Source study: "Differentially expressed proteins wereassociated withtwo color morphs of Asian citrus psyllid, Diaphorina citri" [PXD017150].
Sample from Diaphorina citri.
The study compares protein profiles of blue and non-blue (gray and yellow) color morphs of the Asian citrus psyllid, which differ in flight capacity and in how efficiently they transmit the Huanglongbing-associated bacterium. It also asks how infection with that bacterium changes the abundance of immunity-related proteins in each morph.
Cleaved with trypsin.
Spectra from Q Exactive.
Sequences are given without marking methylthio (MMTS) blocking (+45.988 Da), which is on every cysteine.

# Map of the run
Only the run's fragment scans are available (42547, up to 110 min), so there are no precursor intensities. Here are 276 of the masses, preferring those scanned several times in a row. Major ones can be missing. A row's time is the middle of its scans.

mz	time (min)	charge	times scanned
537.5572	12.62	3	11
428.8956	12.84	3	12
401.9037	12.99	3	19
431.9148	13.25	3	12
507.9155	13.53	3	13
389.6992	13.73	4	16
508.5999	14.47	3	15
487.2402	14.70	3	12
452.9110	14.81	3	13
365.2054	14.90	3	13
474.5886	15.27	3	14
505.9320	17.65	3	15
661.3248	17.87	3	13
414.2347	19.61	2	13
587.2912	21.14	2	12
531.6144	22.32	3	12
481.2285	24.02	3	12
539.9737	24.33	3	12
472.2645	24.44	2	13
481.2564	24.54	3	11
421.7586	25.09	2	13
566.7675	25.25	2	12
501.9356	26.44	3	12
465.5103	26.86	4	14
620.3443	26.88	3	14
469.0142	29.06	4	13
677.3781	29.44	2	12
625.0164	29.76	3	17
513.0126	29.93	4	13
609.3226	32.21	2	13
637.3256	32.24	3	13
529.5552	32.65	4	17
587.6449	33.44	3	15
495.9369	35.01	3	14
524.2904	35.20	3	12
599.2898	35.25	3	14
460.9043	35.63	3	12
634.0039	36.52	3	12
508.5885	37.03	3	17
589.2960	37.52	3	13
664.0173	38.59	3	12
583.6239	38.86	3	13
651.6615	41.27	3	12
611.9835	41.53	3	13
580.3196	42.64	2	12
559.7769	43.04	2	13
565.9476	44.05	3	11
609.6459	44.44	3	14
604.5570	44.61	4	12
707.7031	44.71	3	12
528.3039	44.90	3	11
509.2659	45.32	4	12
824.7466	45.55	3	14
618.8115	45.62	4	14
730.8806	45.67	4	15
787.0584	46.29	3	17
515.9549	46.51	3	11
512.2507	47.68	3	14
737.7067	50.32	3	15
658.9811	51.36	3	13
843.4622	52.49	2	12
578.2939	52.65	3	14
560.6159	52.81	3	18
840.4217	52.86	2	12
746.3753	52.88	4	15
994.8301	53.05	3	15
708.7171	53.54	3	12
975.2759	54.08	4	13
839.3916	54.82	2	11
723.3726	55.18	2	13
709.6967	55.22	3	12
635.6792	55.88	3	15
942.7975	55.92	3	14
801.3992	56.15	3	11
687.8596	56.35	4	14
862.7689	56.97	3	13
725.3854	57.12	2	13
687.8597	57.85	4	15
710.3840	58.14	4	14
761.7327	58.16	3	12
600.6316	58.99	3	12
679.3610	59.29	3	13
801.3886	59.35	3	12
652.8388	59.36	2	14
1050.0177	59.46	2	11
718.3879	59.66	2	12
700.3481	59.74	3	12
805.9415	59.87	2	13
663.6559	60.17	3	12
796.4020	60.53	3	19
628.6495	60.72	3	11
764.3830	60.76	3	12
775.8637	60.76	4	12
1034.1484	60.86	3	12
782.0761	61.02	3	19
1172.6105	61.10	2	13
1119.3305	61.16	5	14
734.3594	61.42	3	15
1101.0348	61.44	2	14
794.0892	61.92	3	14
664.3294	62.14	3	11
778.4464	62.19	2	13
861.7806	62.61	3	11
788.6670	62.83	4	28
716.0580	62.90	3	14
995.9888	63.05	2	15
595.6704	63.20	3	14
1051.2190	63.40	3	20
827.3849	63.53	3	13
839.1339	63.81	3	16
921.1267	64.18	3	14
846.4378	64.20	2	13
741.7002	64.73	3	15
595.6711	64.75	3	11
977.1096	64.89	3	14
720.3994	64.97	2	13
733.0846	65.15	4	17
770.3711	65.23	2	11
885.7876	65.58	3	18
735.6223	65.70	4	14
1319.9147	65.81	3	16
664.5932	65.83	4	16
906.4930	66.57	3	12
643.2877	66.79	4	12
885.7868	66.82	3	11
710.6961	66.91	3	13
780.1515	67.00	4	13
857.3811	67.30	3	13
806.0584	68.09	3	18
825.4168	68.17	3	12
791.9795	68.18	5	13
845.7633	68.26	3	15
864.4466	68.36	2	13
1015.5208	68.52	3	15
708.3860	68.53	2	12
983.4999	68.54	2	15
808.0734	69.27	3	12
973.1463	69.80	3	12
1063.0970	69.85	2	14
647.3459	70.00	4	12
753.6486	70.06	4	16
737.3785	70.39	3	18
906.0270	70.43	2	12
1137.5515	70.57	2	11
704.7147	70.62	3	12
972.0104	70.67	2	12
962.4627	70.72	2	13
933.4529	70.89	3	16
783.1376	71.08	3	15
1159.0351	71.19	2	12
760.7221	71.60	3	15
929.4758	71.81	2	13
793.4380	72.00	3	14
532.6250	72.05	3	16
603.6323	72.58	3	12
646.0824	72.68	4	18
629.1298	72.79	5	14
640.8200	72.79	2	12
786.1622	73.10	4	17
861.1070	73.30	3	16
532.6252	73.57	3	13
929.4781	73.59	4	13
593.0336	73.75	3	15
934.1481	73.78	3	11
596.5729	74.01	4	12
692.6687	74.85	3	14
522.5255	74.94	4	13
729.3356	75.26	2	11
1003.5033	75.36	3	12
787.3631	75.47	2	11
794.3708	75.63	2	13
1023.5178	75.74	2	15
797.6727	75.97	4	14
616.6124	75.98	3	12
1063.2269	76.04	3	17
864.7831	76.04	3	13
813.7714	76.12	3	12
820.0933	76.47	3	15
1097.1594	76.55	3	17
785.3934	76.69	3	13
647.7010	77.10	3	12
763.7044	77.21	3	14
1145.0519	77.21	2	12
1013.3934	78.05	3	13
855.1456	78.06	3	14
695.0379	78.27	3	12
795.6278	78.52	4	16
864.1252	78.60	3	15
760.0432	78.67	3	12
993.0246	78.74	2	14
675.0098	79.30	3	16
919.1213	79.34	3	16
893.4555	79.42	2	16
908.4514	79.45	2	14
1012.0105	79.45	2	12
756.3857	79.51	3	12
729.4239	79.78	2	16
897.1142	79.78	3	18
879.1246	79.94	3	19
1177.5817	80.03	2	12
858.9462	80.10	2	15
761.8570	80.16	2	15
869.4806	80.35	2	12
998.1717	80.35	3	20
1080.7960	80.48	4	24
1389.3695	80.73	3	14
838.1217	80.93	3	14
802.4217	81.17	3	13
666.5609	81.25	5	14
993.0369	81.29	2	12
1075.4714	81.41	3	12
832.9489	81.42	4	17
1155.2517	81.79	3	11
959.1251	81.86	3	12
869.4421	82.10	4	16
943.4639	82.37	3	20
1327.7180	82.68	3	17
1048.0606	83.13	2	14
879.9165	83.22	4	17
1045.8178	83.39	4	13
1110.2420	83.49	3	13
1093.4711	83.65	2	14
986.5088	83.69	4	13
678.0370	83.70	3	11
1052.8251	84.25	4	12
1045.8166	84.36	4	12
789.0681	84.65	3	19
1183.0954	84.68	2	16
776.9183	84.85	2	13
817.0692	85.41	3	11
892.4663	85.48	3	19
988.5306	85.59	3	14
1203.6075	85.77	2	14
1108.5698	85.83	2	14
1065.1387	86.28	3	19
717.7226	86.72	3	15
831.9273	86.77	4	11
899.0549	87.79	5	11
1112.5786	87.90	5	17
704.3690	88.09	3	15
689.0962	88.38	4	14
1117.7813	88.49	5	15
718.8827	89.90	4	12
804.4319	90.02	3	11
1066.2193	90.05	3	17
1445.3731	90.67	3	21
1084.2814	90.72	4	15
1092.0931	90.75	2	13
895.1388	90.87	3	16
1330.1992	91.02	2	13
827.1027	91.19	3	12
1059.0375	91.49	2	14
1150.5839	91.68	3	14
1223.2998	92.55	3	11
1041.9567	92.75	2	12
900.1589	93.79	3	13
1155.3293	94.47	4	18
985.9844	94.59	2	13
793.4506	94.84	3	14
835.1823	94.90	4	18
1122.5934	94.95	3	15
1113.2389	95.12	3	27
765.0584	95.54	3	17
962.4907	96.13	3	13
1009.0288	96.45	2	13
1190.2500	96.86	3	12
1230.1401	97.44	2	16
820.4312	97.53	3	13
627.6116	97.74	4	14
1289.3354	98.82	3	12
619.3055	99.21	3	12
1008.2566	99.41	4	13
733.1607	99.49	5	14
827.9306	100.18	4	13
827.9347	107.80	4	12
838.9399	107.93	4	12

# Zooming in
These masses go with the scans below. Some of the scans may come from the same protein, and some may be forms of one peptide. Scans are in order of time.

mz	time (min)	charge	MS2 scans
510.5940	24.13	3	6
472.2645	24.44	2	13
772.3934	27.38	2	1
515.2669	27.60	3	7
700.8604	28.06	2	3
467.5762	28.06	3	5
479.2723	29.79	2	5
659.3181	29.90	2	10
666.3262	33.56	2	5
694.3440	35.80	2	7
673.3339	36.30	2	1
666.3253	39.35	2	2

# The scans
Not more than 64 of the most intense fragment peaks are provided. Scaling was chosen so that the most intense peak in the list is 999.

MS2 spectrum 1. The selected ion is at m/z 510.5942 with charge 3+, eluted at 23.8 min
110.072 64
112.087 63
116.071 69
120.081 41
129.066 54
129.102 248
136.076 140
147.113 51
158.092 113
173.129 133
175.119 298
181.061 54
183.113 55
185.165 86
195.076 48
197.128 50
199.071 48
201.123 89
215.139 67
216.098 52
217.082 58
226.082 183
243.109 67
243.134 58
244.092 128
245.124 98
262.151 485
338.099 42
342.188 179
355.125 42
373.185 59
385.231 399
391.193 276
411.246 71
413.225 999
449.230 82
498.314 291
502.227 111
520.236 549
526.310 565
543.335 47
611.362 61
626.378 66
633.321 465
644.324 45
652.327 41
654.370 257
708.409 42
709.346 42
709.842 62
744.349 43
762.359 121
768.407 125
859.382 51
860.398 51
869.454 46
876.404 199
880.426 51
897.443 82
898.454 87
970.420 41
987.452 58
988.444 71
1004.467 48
Matches: {"RANALQNELEESR": "99%"}
Source protein: Myosin heavy chain, muscle-like (LOC103512418, A0A3Q0IZQ4)
Ion assignments:
- 112.09: imm. R-NH3
- 158.09: y1-NH3
- 175.12: y1
- 199.07: int. ES-H2O
- 215.14: int. EL-CO
- 216.10: int. NE-CO
- 217.08: int. ES
- 226.08: int. NE-H2O
- 243.11: int. QN
- 243.13: int. EL
- 244.09: int. NE
- 245.12: y2-NH3
- 262.15: y2
- 342.19: b3
- 373.19: y3-H2O
- 385.23: a4
- 391.19: y3
- 413.23: b4
- 449.23: b8^2+
- 498.31: a5
- 502.23: y4-H2O
- 520.24: y4
- 526.31: b5
- 633.32: y5
- 654.37: b6
- 744.35: y6-H2O
- 762.36: y6
- 768.41: b7
- 859.38: y7-NH3
- 876.40: y7
- 880.43: b8-NH3
- 1004.47: y8

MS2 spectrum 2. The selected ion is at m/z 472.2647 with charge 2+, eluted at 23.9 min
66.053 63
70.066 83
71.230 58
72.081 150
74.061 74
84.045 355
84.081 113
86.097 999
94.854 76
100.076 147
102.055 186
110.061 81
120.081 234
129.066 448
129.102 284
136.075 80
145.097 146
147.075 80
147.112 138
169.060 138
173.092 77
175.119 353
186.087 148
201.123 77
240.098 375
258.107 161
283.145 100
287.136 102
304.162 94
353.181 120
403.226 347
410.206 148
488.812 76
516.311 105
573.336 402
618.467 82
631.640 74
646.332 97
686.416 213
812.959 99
Matches: {"EQLGIVER": "99%"}
Source protein: Myosin heavy chain, muscle-like (LOC103512418, A0A3Q0IZQ4)
Ion assignments:
- 72.08: imm. V
- 84.05: imm. E-H2O
- 86.10: imm. L/I
- 102.06: a1
- 175.12: y1
- 240.10: b2-H2O
- 258.11: b2
- 287.14: y2-NH3
- 304.16: y2
- 353.18: b3-H2O
- 403.23: y3
- 410.21: b4-H2O
- 516.31: y4
- 573.34: y5
- 686.42: y6

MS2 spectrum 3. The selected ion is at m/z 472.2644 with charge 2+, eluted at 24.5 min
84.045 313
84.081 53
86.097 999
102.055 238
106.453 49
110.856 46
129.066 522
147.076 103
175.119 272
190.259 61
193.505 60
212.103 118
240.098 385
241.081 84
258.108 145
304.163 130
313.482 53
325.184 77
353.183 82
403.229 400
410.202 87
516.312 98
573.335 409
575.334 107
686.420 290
Same precursor as scan 2. The peaks in common include that scan's b2, y1, y2, y3, y4, y5 and y6.
Matches: {"EQLGIVER": "99%"}
Source protein: Myosin heavy chain, muscle-like (LOC103512418, A0A3Q0IZQ4)
Ion assignments:
- 84.05: imm. E-H2O
- 86.10: imm. L/I
- 102.06: a1
- 175.12: y1
- 240.10: b2-H2O
- 241.08: b2-NH3
- 258.11: b2
- 304.16: y2
- 353.18: b3-H2O
- 403.23: y3
- 410.20: b4-H2O
- 516.31: y4
- 573.34: y5
- 686.42: y6

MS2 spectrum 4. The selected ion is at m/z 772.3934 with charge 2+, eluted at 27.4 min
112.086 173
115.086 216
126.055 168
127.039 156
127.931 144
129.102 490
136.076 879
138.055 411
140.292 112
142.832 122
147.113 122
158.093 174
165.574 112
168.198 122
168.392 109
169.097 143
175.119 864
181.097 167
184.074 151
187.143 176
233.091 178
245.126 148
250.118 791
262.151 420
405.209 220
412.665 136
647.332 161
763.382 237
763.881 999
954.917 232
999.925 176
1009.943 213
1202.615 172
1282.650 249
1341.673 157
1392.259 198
Matches: {"RANALQNELEE(me)SR": "35%"}
Source protein: Myosin heavy chain, muscle-like (LOC103512418, A0A3Q0IZQ4), if the peptide is right
Ion assignments:
- 112.09: imm. R-NH3
- 158.09: y1-NH3
- 175.12: y1
- 245.13: y2-NH3
- 262.15: y2
- 405.21: y3
- 647.33: y5
- 763.38: prec-H2O^2+
- 763.88: prec-NH3^2+
- 1202.62: y10
- 1282.65: b11

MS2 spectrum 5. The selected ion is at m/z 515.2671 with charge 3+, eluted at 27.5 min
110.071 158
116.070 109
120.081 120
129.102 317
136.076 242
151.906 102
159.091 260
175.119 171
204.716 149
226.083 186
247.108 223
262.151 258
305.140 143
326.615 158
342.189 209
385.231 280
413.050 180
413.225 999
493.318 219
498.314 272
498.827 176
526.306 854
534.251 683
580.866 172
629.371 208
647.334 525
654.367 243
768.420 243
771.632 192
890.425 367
Matches: {"RANALQNELE(me)ESR": "45%", "RANALQNELEE(me)SR": "45%"}
Source protein: Myosin heavy chain, muscle-like (LOC103512418, A0A3Q0IZQ4)
Ion assignments, assuming the first:
- 175.12: y1
- 262.15: y2
- 342.19: b3
- 385.23: a4
- 413.23: b4
- 498.31: a5
- 526.31: b5
- 534.25: y4
- 647.33: y5
- 654.37: b6
- 768.42: b7
- 890.43: y7

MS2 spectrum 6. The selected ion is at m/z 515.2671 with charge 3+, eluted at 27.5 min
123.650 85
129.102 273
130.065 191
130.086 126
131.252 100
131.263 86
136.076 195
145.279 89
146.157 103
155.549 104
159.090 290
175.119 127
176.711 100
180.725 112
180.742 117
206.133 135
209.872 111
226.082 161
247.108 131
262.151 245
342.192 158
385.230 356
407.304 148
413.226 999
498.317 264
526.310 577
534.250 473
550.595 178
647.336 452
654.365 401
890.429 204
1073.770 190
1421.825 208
Matches: {"RANALQNELE(me)ESR": "45%", "RANALQNELEE(me)SR": "45%"}
Source protein: Myosin heavy chain, muscle-like (LOC103512418, A0A3Q0IZQ4)
Ion assignments, assuming the first:
- 175.12: y1
- 262.15: y2
- 342.19: b3
- 385.23: a4
- 413.23: b4
- 498.32: a5
- 526.31: b5
- 534.25: y4
- 647.34: y5
- 654.37: b6
- 890.43: y7

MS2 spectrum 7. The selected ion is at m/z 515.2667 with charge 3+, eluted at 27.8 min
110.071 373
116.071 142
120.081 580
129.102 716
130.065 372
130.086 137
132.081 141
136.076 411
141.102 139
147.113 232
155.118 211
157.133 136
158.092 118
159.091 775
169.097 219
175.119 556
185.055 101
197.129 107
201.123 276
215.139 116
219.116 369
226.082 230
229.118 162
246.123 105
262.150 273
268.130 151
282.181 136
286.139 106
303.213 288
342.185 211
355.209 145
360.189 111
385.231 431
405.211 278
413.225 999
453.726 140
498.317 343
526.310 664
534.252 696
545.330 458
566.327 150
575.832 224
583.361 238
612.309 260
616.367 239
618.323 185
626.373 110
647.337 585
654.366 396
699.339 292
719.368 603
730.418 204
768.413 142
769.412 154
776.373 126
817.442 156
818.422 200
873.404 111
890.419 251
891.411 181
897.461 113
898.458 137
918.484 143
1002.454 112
Relative to scan 1, this peptide measures about 14.02 Da heavier. The peaks in common include scan 1's b3, b4, b5, b6, b7, y1 and y2. Shifted by that mass: scan 1's y3 to 405.21, y4 to 534.25, y5 to 647.34, y6 to 776.37, y7 to 890.42.
Matches: {"RANALQNELEE(me)SR": "85%"}
Source protein: Myosin heavy chain, muscle-like (LOC103512418, A0A3Q0IZQ4)
Ion assignments:
- 158.09: y1-NH3
- 175.12: y1
- 262.15: y2
- 342.19: b3
- 385.23: a4
- 405.21: y3
- 413.23: b4
- 498.32: a5
- 526.31: b5
- 534.25: y4
- 626.37: a6
- 647.34: y5
- 654.37: b6
- 768.41: b7
- 776.37: y6
- 873.40: y7-NH3
- 890.42: y7
- 897.46: b8

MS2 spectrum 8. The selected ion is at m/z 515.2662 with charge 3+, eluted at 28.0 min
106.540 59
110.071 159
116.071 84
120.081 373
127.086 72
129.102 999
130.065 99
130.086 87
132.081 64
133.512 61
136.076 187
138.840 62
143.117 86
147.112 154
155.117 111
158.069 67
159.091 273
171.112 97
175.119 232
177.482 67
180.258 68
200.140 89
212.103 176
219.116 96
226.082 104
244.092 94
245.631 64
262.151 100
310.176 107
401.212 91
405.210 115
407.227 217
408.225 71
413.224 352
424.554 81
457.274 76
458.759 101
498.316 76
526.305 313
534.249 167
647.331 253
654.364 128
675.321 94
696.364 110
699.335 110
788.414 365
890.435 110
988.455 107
Same precursor as scan 7 and at about the same time. The peaks in common include scan 7's b5, b6, y1, y2, y3, y4, y5 and y7.
Matches: {"RANALQNELEE(me)SR": "80%", "RANALQNELE(me)ESR": "10%"}
Source protein: Myosin heavy chain, muscle-like (LOC103512418, A0A3Q0IZQ4)
Ion assignments, assuming the first:
- 175.12: y1
- 262.15: y2
- 405.21: y3
- 413.22: b4
- 526.31: b5
- 534.25: y4
- 647.33: y5
- 654.36: b6
- 890.44: y7

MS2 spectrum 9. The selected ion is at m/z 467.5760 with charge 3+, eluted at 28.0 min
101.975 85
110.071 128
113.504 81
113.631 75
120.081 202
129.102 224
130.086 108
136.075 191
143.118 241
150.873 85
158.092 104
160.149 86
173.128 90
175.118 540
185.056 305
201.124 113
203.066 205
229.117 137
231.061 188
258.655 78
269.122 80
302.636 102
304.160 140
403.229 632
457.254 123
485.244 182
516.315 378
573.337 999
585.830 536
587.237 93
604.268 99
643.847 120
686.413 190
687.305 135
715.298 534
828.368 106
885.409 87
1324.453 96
Compared with scan 2, the neutral mass is about 457.19 Da heavier. Recurring here: scan 2's y1, y2, y3, y4, y5 and y6. Shifted by that mass: that scan's b2 to 715.30 (b6 here).
Matches: {"DDAREQLGIVER": "99%"}
Source protein: Myosin heavy chain, muscle-like (LOC103512418, A0A3Q0IZQ4)
Ion assignments:
- 158.09: y1-NH3
- 175.12: y1
- 201.12: int. VE-CO
- 203.07: a2
- 229.12: int. VE
- 231.06: b2
- 304.16: y2
- 403.23: y3
- 485.24: int. AREQ
- 516.32: y4
- 573.34: y5
- 585.83: y10^2+
- 587.24: b5
- 686.41: y6
- 687.31: a6
- 715.30: b6
- 828.37: b7
- 885.41: b8

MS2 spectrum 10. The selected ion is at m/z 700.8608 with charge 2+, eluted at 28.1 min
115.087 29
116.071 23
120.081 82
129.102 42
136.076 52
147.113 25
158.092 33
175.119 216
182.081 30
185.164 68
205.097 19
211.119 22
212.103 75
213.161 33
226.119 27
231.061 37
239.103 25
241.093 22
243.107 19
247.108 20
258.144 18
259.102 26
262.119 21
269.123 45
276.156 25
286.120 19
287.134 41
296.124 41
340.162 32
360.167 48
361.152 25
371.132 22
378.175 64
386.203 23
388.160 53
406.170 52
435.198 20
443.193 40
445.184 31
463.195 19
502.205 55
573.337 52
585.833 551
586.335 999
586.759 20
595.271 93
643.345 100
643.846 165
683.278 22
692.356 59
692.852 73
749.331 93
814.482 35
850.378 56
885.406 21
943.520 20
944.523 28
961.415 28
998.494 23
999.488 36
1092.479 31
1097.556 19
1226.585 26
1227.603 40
The same neutral mass as scan 9, at another charge and at about the same time. Recurring here: scan 9's b2, b8, y1, y5 and y10^2+.
Matches: {"DDAREQLGIVER": "99%"}
Source protein: Myosin heavy chain, muscle-like (LOC103512418, A0A3Q0IZQ4)
Ion assignments:
- 158.09: y1-NH3
- 175.12: y1
- 231.06: b2
- 287.13: y2-NH3
- 386.20: y3-NH3
- 573.34: y5
- 585.83: y10^2+
- 643.35: y11^2+
- 814.48: y7
- 885.41: b8
- 943.52: y8
- 998.49: b9
- 1097.56: b10

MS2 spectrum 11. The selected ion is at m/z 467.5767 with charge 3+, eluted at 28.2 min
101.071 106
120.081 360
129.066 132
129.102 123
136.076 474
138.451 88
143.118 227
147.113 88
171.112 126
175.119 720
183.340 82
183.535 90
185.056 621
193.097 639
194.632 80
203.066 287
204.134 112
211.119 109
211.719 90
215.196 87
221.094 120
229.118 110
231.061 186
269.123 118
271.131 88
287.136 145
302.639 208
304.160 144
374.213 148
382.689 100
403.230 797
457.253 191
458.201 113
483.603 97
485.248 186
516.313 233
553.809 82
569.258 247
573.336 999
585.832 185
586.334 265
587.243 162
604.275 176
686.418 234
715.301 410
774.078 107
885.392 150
Same neutral mass as scan 10, at another charge and at about the same time. Shared peaks include that scan's b2, y1, y5 and y10^2+.
Matches: {"DDAREQLGIVER": "99%"}
Source protein: Myosin heavy chain, muscle-like (LOC103512418, A0A3Q0IZQ4)
Ion assignments:
- 101.07: imm. Q
- 143.12: int. LG-CO
- 171.11: int. LG
- 175.12: y1
- 203.07: a2
- 221.09: b4-NH3^2+
- 229.12: int. VE
- 231.06: b2
- 287.14: y2-NH3
- 304.16: y2
- 403.23: y3
- 458.20: b4
- 485.25: int. AREQ
- 516.31: y4
- 573.34: y5
- 585.83: y10^2+
- 586.33: y10^2+ 13C
- 587.24: b5
- 686.42: y6
- 715.30: b6

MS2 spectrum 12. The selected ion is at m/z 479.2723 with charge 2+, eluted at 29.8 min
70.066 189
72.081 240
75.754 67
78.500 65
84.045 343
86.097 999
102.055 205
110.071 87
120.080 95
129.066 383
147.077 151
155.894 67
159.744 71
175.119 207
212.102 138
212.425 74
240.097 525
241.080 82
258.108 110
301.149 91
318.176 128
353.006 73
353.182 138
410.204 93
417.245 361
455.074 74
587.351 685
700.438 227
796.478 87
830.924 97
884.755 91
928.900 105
Relative to scan 2, this peptide measures about 14.02 Da heavier. The peaks in common include scan 2's b2 and y1. Moved by the same mass: scan 2's y2 to 318.18, y3 to 417.25, y5 to 587.35, y6 to 700.44.
Matches: {"EQLGIVE(me)R": "90%"}
Source protein: Myosin heavy chain, muscle-like (LOC103512418, A0A3Q0IZQ4)
Ion assignments:
- 72.08: imm. V
- 84.05: imm. E-H2O
- 86.10: imm. L/I
- 102.06: a1
- 175.12: y1
- 240.10: b2-H2O
- 241.08: b2-NH3
- 258.11: b2
- 301.15: y2-NH3
- 318.18: y2
- 353.18: b3-H2O
- 410.20: b4-H2O
- 417.25: y3
- 587.35: y5
- 700.44: y6

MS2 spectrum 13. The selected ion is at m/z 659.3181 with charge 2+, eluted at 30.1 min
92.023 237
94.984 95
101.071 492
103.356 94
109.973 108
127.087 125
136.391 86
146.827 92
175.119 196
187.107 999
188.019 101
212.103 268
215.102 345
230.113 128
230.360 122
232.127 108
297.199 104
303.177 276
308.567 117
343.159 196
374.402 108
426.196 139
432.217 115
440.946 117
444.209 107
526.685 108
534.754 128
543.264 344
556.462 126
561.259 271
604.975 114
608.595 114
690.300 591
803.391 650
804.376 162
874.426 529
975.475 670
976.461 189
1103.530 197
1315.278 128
Matches: {"DVQTALEEEQR": "99%"}
Source protein: Myosin heavy chain, muscle-like (LOC103512418, A0A3Q0IZQ4)
Ion assignments:
- 101.07: imm. Q
- 175.12: y1
- 187.11: a2
- 212.10: int. QT-H2O
- 215.10: b2
- 230.11: int. QT
- 303.18: y2
- 343.16: b3
- 426.20: b4-H2O
- 432.22: y3
- 444.21: b4
- 543.26: y9-H2O^2+
- 561.26: y4
- 690.30: y5
- 803.39: y6
- 874.43: y7
- 975.48: y8
- 1103.53: y9

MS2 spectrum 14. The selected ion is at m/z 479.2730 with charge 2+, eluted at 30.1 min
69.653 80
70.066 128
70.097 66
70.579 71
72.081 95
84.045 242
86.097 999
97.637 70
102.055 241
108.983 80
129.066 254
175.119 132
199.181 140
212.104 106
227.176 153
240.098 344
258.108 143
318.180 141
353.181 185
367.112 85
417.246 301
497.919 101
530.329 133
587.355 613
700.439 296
The same precursor as scan 12 and at about the same time. Recurring here: that scan's b2, y1, y2, y3, y5 and y6.
Matches: {"EQLGIVE(me)R": "90%"}
Source protein: Myosin heavy chain, muscle-like (LOC103512418, A0A3Q0IZQ4)
Ion assignments:
- 72.08: imm. V
- 84.05: imm. E-H2O
- 86.10: imm. L/I
- 102.06: a1
- 175.12: y1
- 240.10: b2-H2O
- 258.11: b2
- 318.18: y2
- 353.18: b3-H2O
- 417.25: y3
- 530.33: y4
- 587.36: y5
- 700.44: y6

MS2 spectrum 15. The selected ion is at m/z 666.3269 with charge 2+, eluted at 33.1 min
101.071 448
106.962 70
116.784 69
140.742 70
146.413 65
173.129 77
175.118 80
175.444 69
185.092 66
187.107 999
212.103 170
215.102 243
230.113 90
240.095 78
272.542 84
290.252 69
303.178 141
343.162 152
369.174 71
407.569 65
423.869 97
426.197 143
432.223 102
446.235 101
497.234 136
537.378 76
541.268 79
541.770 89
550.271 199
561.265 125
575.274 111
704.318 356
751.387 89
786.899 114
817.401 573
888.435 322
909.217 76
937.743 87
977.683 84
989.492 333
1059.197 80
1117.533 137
Matches: {"DVQTALEEE(me)QR": "40%", "DVQTALE(me)EEQR": "35%", "DVQTALEE(me)EQR": "15%"}
Source protein: Myosin heavy chain, muscle-like (LOC103512418, A0A3Q0IZQ4)
Ion assignments, assuming the first:
- 101.07: imm. Q
- 175.12: y1
- 187.11: a2
- 212.10: int. QT-H2O
- 215.10: b2
- 230.11: int. QT
- 303.18: y2
- 343.16: b3
- 426.20: b4-H2O
- 446.24: y3
- 497.23: b5-H2O
- 550.27: y9-H2O^2+
- 575.27: y4
- 704.32: y5
- 817.40: y6
- 888.44: y7
- 989.49: y8
- 1117.53: y9

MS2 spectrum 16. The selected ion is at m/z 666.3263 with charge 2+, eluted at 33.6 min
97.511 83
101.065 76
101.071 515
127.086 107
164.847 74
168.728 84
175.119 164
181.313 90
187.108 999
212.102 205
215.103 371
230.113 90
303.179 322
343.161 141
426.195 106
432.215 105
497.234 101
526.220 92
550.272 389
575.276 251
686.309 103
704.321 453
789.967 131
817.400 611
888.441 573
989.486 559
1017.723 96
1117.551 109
Compared with scan 13, this peptide measures about 14.02 Da heavier. Recurring here: that scan's b2, b3, y1, y2 and y3. Shifted by that mass: scan 13's y4 to 575.28, y5 to 704.32, y6 to 817.40, y7 to 888.44, y8 to 989.49.
Matches: {"DVQTALEE(me)EQR": "75%", "DVQTALEEE(me)QR": "15%"}
Source protein: Myosin heavy chain, muscle-like (LOC103512418, A0A3Q0IZQ4)
Ion assignments, assuming the first:
- 101.07: imm. Q
- 175.12: y1
- 187.11: a2
- 212.10: int. QT-H2O
- 215.10: b2
- 230.11: int. QT
- 303.18: y2
- 343.16: b3
- 426.20: b4-H2O
- 432.22: y3
- 497.23: b5-H2O
- 550.27: y9-H2O^2+
- 575.28: y4
- 686.31: y5-H2O
- 704.32: y5
- 817.40: y6
- 888.44: y7
- 989.49: y8
- 1117.55: y9

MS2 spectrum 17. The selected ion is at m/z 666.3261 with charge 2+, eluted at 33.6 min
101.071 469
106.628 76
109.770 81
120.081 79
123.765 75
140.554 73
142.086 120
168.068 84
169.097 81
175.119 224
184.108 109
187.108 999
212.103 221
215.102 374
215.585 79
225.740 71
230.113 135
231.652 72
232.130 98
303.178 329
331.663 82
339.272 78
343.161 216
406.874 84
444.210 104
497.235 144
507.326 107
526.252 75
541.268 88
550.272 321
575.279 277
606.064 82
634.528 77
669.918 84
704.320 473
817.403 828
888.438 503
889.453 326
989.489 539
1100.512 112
Matches: {"DVQTALEE(me)EQR": "45%", "DVQTALEEE(me)QR": "45%"}
Source protein: Myosin heavy chain, muscle-like (LOC103512418, A0A3Q0IZQ4)
Ion assignments, assuming the first:
- 101.07: imm. Q
- 175.12: y1
- 187.11: a2
- 212.10: int. QT-H2O
- 215.10: b2
- 230.11: int. QT
- 303.18: y2
- 343.16: b3
- 444.21: b4
- 497.24: b5-H2O
- 550.27: y9-H2O^2+
- 575.28: y4
- 704.32: y5
- 817.40: y6
- 888.44: y7
- 989.49: y8
- 1100.51: y9-NH3

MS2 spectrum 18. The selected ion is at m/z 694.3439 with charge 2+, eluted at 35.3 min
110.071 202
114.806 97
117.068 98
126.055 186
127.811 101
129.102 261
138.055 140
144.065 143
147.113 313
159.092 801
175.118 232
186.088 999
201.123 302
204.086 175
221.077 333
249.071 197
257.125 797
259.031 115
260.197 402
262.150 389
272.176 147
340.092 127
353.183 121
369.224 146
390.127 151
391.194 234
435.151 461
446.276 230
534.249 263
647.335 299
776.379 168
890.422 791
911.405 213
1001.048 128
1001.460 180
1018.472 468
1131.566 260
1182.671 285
Relative to scan 7, this peptide measures about 156.11 Da lighter. Recurring here: that scan's y1, y2, y4, y5, y6 and y7. Shifted by that mass: scan 7's b4 to 257.13 (b3 here).
Matches: {"ANALQNELE(me)ESR": "85%"}
Source protein: Myosin heavy chain, muscle-like (LOC103512418, A0A3Q0IZQ4)
Ion assignments:
- 175.12: y1
- 186.09: b2
- 257.13: b3
- 262.15: y2
- 353.18: b4-NH3
- 391.19: y3
- 534.25: y4
- 647.34: y5
- 776.38: y6
- 890.42: y7
- 1001.46: y8-NH3
- 1018.47: y8
- 1131.57: y9

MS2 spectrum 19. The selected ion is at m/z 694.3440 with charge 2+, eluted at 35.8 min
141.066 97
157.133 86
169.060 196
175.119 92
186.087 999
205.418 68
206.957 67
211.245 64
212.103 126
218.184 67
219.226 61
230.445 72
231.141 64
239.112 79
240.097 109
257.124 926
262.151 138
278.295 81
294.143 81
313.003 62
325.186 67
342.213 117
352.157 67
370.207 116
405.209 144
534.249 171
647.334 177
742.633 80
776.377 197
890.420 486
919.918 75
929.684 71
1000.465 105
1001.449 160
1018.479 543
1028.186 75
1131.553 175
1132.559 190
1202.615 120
The same precursor as scan 18. A modification may sit on another residue here, which would move the fragments between the two sites. The peaks in common include scan 18's y1, y2, y4, y5, y6, y7, y8 and y9.
Matches: {"ANALQNELEE(me)SR": "85%"}
Source protein: Myosin heavy chain, muscle-like (LOC103512418, A0A3Q0IZQ4)
Ion assignments:
- 169.06: b2-NH3
- 175.12: y1
- 186.09: b2
- 239.11: b3-H2O
- 240.10: b3-NH3
- 257.12: b3
- 262.15: y2
- 342.21: a4
- 370.21: b4
- 405.21: y3
- 534.25: y4
- 647.33: y5
- 776.38: y6
- 890.42: y7
- 1000.47: y8-H2O
- 1001.45: y8-NH3
- 1018.48: y8
- 1131.55: y9
- 1132.56: y9 13C

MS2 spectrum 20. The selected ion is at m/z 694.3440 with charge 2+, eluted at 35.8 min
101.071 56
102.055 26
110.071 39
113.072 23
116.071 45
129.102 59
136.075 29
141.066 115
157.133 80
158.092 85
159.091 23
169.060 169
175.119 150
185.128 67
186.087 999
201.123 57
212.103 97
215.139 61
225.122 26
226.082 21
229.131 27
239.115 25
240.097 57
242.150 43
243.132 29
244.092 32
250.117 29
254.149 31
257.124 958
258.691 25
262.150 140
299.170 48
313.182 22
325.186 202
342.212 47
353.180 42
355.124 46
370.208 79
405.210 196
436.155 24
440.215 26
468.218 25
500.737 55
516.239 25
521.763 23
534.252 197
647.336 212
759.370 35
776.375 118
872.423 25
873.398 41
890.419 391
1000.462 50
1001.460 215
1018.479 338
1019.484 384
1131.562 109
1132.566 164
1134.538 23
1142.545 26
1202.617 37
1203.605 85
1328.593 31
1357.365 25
Same precursor as scan 19 and at about the same time. Recurring here: that scan's y2, y3, y4, y5, y6, y7, y8 and y9.
Matches: {"ANALQNELEE(me)SR": "90%"}
Source protein: Myosin heavy chain, muscle-like (LOC103512418, A0A3Q0IZQ4)
Ion assignments:
- 101.07: imm. Q
- 102.06: imm. E
- 157.13: int. AL-CO
- 158.09: a2
- 169.06: b2-NH3
- 175.12: y1
- 185.13: int. AL
- 186.09: b2
- 215.14: int. EL-CO
- 225.12: int. EL-H2O
- 226.08: int. NE-H2O
- 229.13: a3
- 239.12: b3-H2O
- 240.10: b3-NH3
- 242.15: int. LQ
- 243.13: int. EL
- 244.09: int. NE
- 257.12: b3
- 262.15: y2
- 299.17: int. NAL
- 342.21: a4
- 353.18: b4-NH3
- 370.21: b4
- 405.21: y3
- 500.74: y8-H2O^2+
- 516.24: y4-H2O
- 534.25: y4
- 647.34: y5
- 776.38: y6
- 873.40: y7-NH3
- 890.42: y7
- 1000.46: y8-H2O
- 1001.46: y8-NH3
- 1018.48: y8
- 1019.48: y8 13C
- 1131.56: y9

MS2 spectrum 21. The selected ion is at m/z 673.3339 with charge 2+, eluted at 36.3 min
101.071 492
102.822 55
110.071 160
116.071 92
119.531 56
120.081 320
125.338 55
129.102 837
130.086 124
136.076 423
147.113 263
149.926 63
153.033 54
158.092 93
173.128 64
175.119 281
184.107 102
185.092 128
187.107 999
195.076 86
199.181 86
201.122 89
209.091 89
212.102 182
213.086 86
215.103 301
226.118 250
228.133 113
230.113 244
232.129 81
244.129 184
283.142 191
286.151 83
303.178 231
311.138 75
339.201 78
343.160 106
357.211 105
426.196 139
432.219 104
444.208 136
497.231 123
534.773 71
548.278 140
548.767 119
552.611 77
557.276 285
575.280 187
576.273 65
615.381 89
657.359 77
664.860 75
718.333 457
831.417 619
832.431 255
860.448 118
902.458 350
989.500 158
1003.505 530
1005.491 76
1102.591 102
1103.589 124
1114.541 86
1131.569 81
Relative to scan 13, the neutral mass is about 28.03 Da heavier. The peaks in common include scan 13's b2, b3, b4, y1, y2 and y3. Shifted by that mass: that scan's y5 to 718.33, y6 to 831.42, y7 to 902.46, y8 to 1003.51, y9 to 1131.57.
Matches: {"DVQTALE(me)E(me)EQR": "85%"}
Source protein: Myosin heavy chain, muscle-like (LOC103512418, A0A3Q0IZQ4)
Ion assignments:
- 101.07: imm. Q
- 158.09: y1-NH3
- 175.12: y1
- 187.11: a2
- 212.10: int. QT-H2O
- 215.10: b2
- 228.13: int. VQ
- 230.11: int. QT
- 286.15: y2-NH3
- 303.18: y2
- 343.16: b3
- 426.20: b4-H2O
- 432.22: y3
- 444.21: b4
- 497.23: b5-H2O
- 575.28: y4
- 718.33: y5
- 831.42: y6
- 902.46: y7
- 1003.51: y8
- 1114.54: y9-NH3
- 1131.57: y9

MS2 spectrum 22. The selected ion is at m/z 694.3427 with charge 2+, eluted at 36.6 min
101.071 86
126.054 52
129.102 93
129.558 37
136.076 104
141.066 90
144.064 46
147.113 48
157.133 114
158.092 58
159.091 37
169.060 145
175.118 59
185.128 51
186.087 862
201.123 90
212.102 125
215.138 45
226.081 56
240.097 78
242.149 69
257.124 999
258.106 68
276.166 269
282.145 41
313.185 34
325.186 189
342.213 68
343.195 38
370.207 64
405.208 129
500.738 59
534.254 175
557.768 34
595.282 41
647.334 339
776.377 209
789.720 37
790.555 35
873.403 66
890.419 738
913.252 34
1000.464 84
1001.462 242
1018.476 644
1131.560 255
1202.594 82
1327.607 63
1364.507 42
Same precursor as scan 18. A modification may sit on another residue here, which would move the fragments between the two sites. The peaks in common include scan 18's b3, y1, y4, y5, y6, y7, y8 and y9.
Matches: {"ANALQNELEE(me)SR": "85%"}
Source protein: Myosin heavy chain, muscle-like (LOC103512418, A0A3Q0IZQ4)
Ion assignments:
- 101.07: imm. Q
- 157.13: int. AL-CO
- 158.09: a2
- 169.06: b2-NH3
- 175.12: y1
- 185.13: int. AL
- 186.09: b2
- 240.10: b3-NH3
- 242.15: int. LQ
- 257.12: b3
- 313.19: int. ALQ
- 342.21: a4
- 370.21: b4
- 405.21: y3
- 500.74: y8-H2O^2+
- 534.25: y4
- 557.77: y9-NH3^2+
- 595.28: b6-NH3
- 647.33: y5
- 776.38: y6
- 890.42: y7
- 1000.46: y8-H2O
- 1018.48: y8
- 1131.56: y9
- 1202.59: y10

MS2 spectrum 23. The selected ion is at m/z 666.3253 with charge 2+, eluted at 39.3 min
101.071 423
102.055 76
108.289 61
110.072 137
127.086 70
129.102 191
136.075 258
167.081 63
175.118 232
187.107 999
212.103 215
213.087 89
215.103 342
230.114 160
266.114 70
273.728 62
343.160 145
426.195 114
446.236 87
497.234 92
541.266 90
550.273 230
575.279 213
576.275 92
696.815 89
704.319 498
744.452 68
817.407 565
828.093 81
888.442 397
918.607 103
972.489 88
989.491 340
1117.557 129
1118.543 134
Against scan 21, the neutral mass is about 14.02 Da lighter. Recurring here: that scan's b2, b3, y1 and y4. Moved by the same mass: that scan's y5 to 704.32, y6 to 817.41, y7 to 888.44, y8 to 989.49, y9 to 1117.56.
Matches: {"DVQTALEEE(me)QR": "85%"}
Source protein: Myosin heavy chain, muscle-like (LOC103512418, A0A3Q0IZQ4)
Ion assignments:
- 101.07: imm. Q
- 102.06: imm. E
- 175.12: y1
- 187.11: a2
- 212.10: int. QT-H2O
- 215.10: b2
- 230.11: int. QT
- 343.16: b3
- 426.20: b4-H2O
- 446.24: y3
- 497.23: b5-H2O
- 550.27: y9-H2O^2+
- 575.28: y4
- 704.32: y5
- 817.41: y6
- 888.44: y7
- 989.49: y8
- 1117.56: y9

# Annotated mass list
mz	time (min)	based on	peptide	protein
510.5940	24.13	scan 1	RANALQNELEESR	Myosin heavy chain, muscle-like (A0A3Q0IZQ4)
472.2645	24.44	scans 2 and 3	EQLGIVER	Myosin heavy chain, muscle-like (A0A3Q0IZQ4)
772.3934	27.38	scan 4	RANALQNELEE(me)SR (only a guess)	Myosin heavy chain, muscle-like (A0A3Q0IZQ4), if the peptide is right
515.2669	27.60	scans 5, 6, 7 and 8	RANALQNELEE(me)SR	Myosin heavy chain, muscle-like (A0A3Q0IZQ4)
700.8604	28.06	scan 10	DDAREQLGIVER	Myosin heavy chain, muscle-like (A0A3Q0IZQ4)
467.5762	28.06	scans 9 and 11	DDAREQLGIVER	Myosin heavy chain, muscle-like (A0A3Q0IZQ4)
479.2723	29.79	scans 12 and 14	EQLGIVE(me)R	Myosin heavy chain, muscle-like (A0A3Q0IZQ4)
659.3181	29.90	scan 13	DVQTALEEEQR	Myosin heavy chain, muscle-like (A0A3Q0IZQ4)
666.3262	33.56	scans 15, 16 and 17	DVQTALEE(me)EQR (site uncertain)	Myosin heavy chain, muscle-like (A0A3Q0IZQ4)
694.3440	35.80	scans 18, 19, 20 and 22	ANALQNELEE(me)SR	Myosin heavy chain, muscle-like (A0A3Q0IZQ4)
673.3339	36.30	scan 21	DVQTALE(me)E(me)EQR	Myosin heavy chain, muscle-like (A0A3Q0IZQ4)
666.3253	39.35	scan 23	DVQTALEEE(me)QR	Myosin heavy chain, muscle-like (A0A3Q0IZQ4)

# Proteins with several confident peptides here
- Scans 1, 2, 3, 5, 6, 7, 8, 9, 10, 11, 12, 13, 14, 15, 16, 17, 18, 19, 20, 21, 22 and 23: 5 peptides of Myosin heavy chain, muscle-like (LOC103512418, A0A3Q0IZQ4). These scans cover residues 919-929 and 932-956 of its 1228 residues. Scan 4 may belong here too.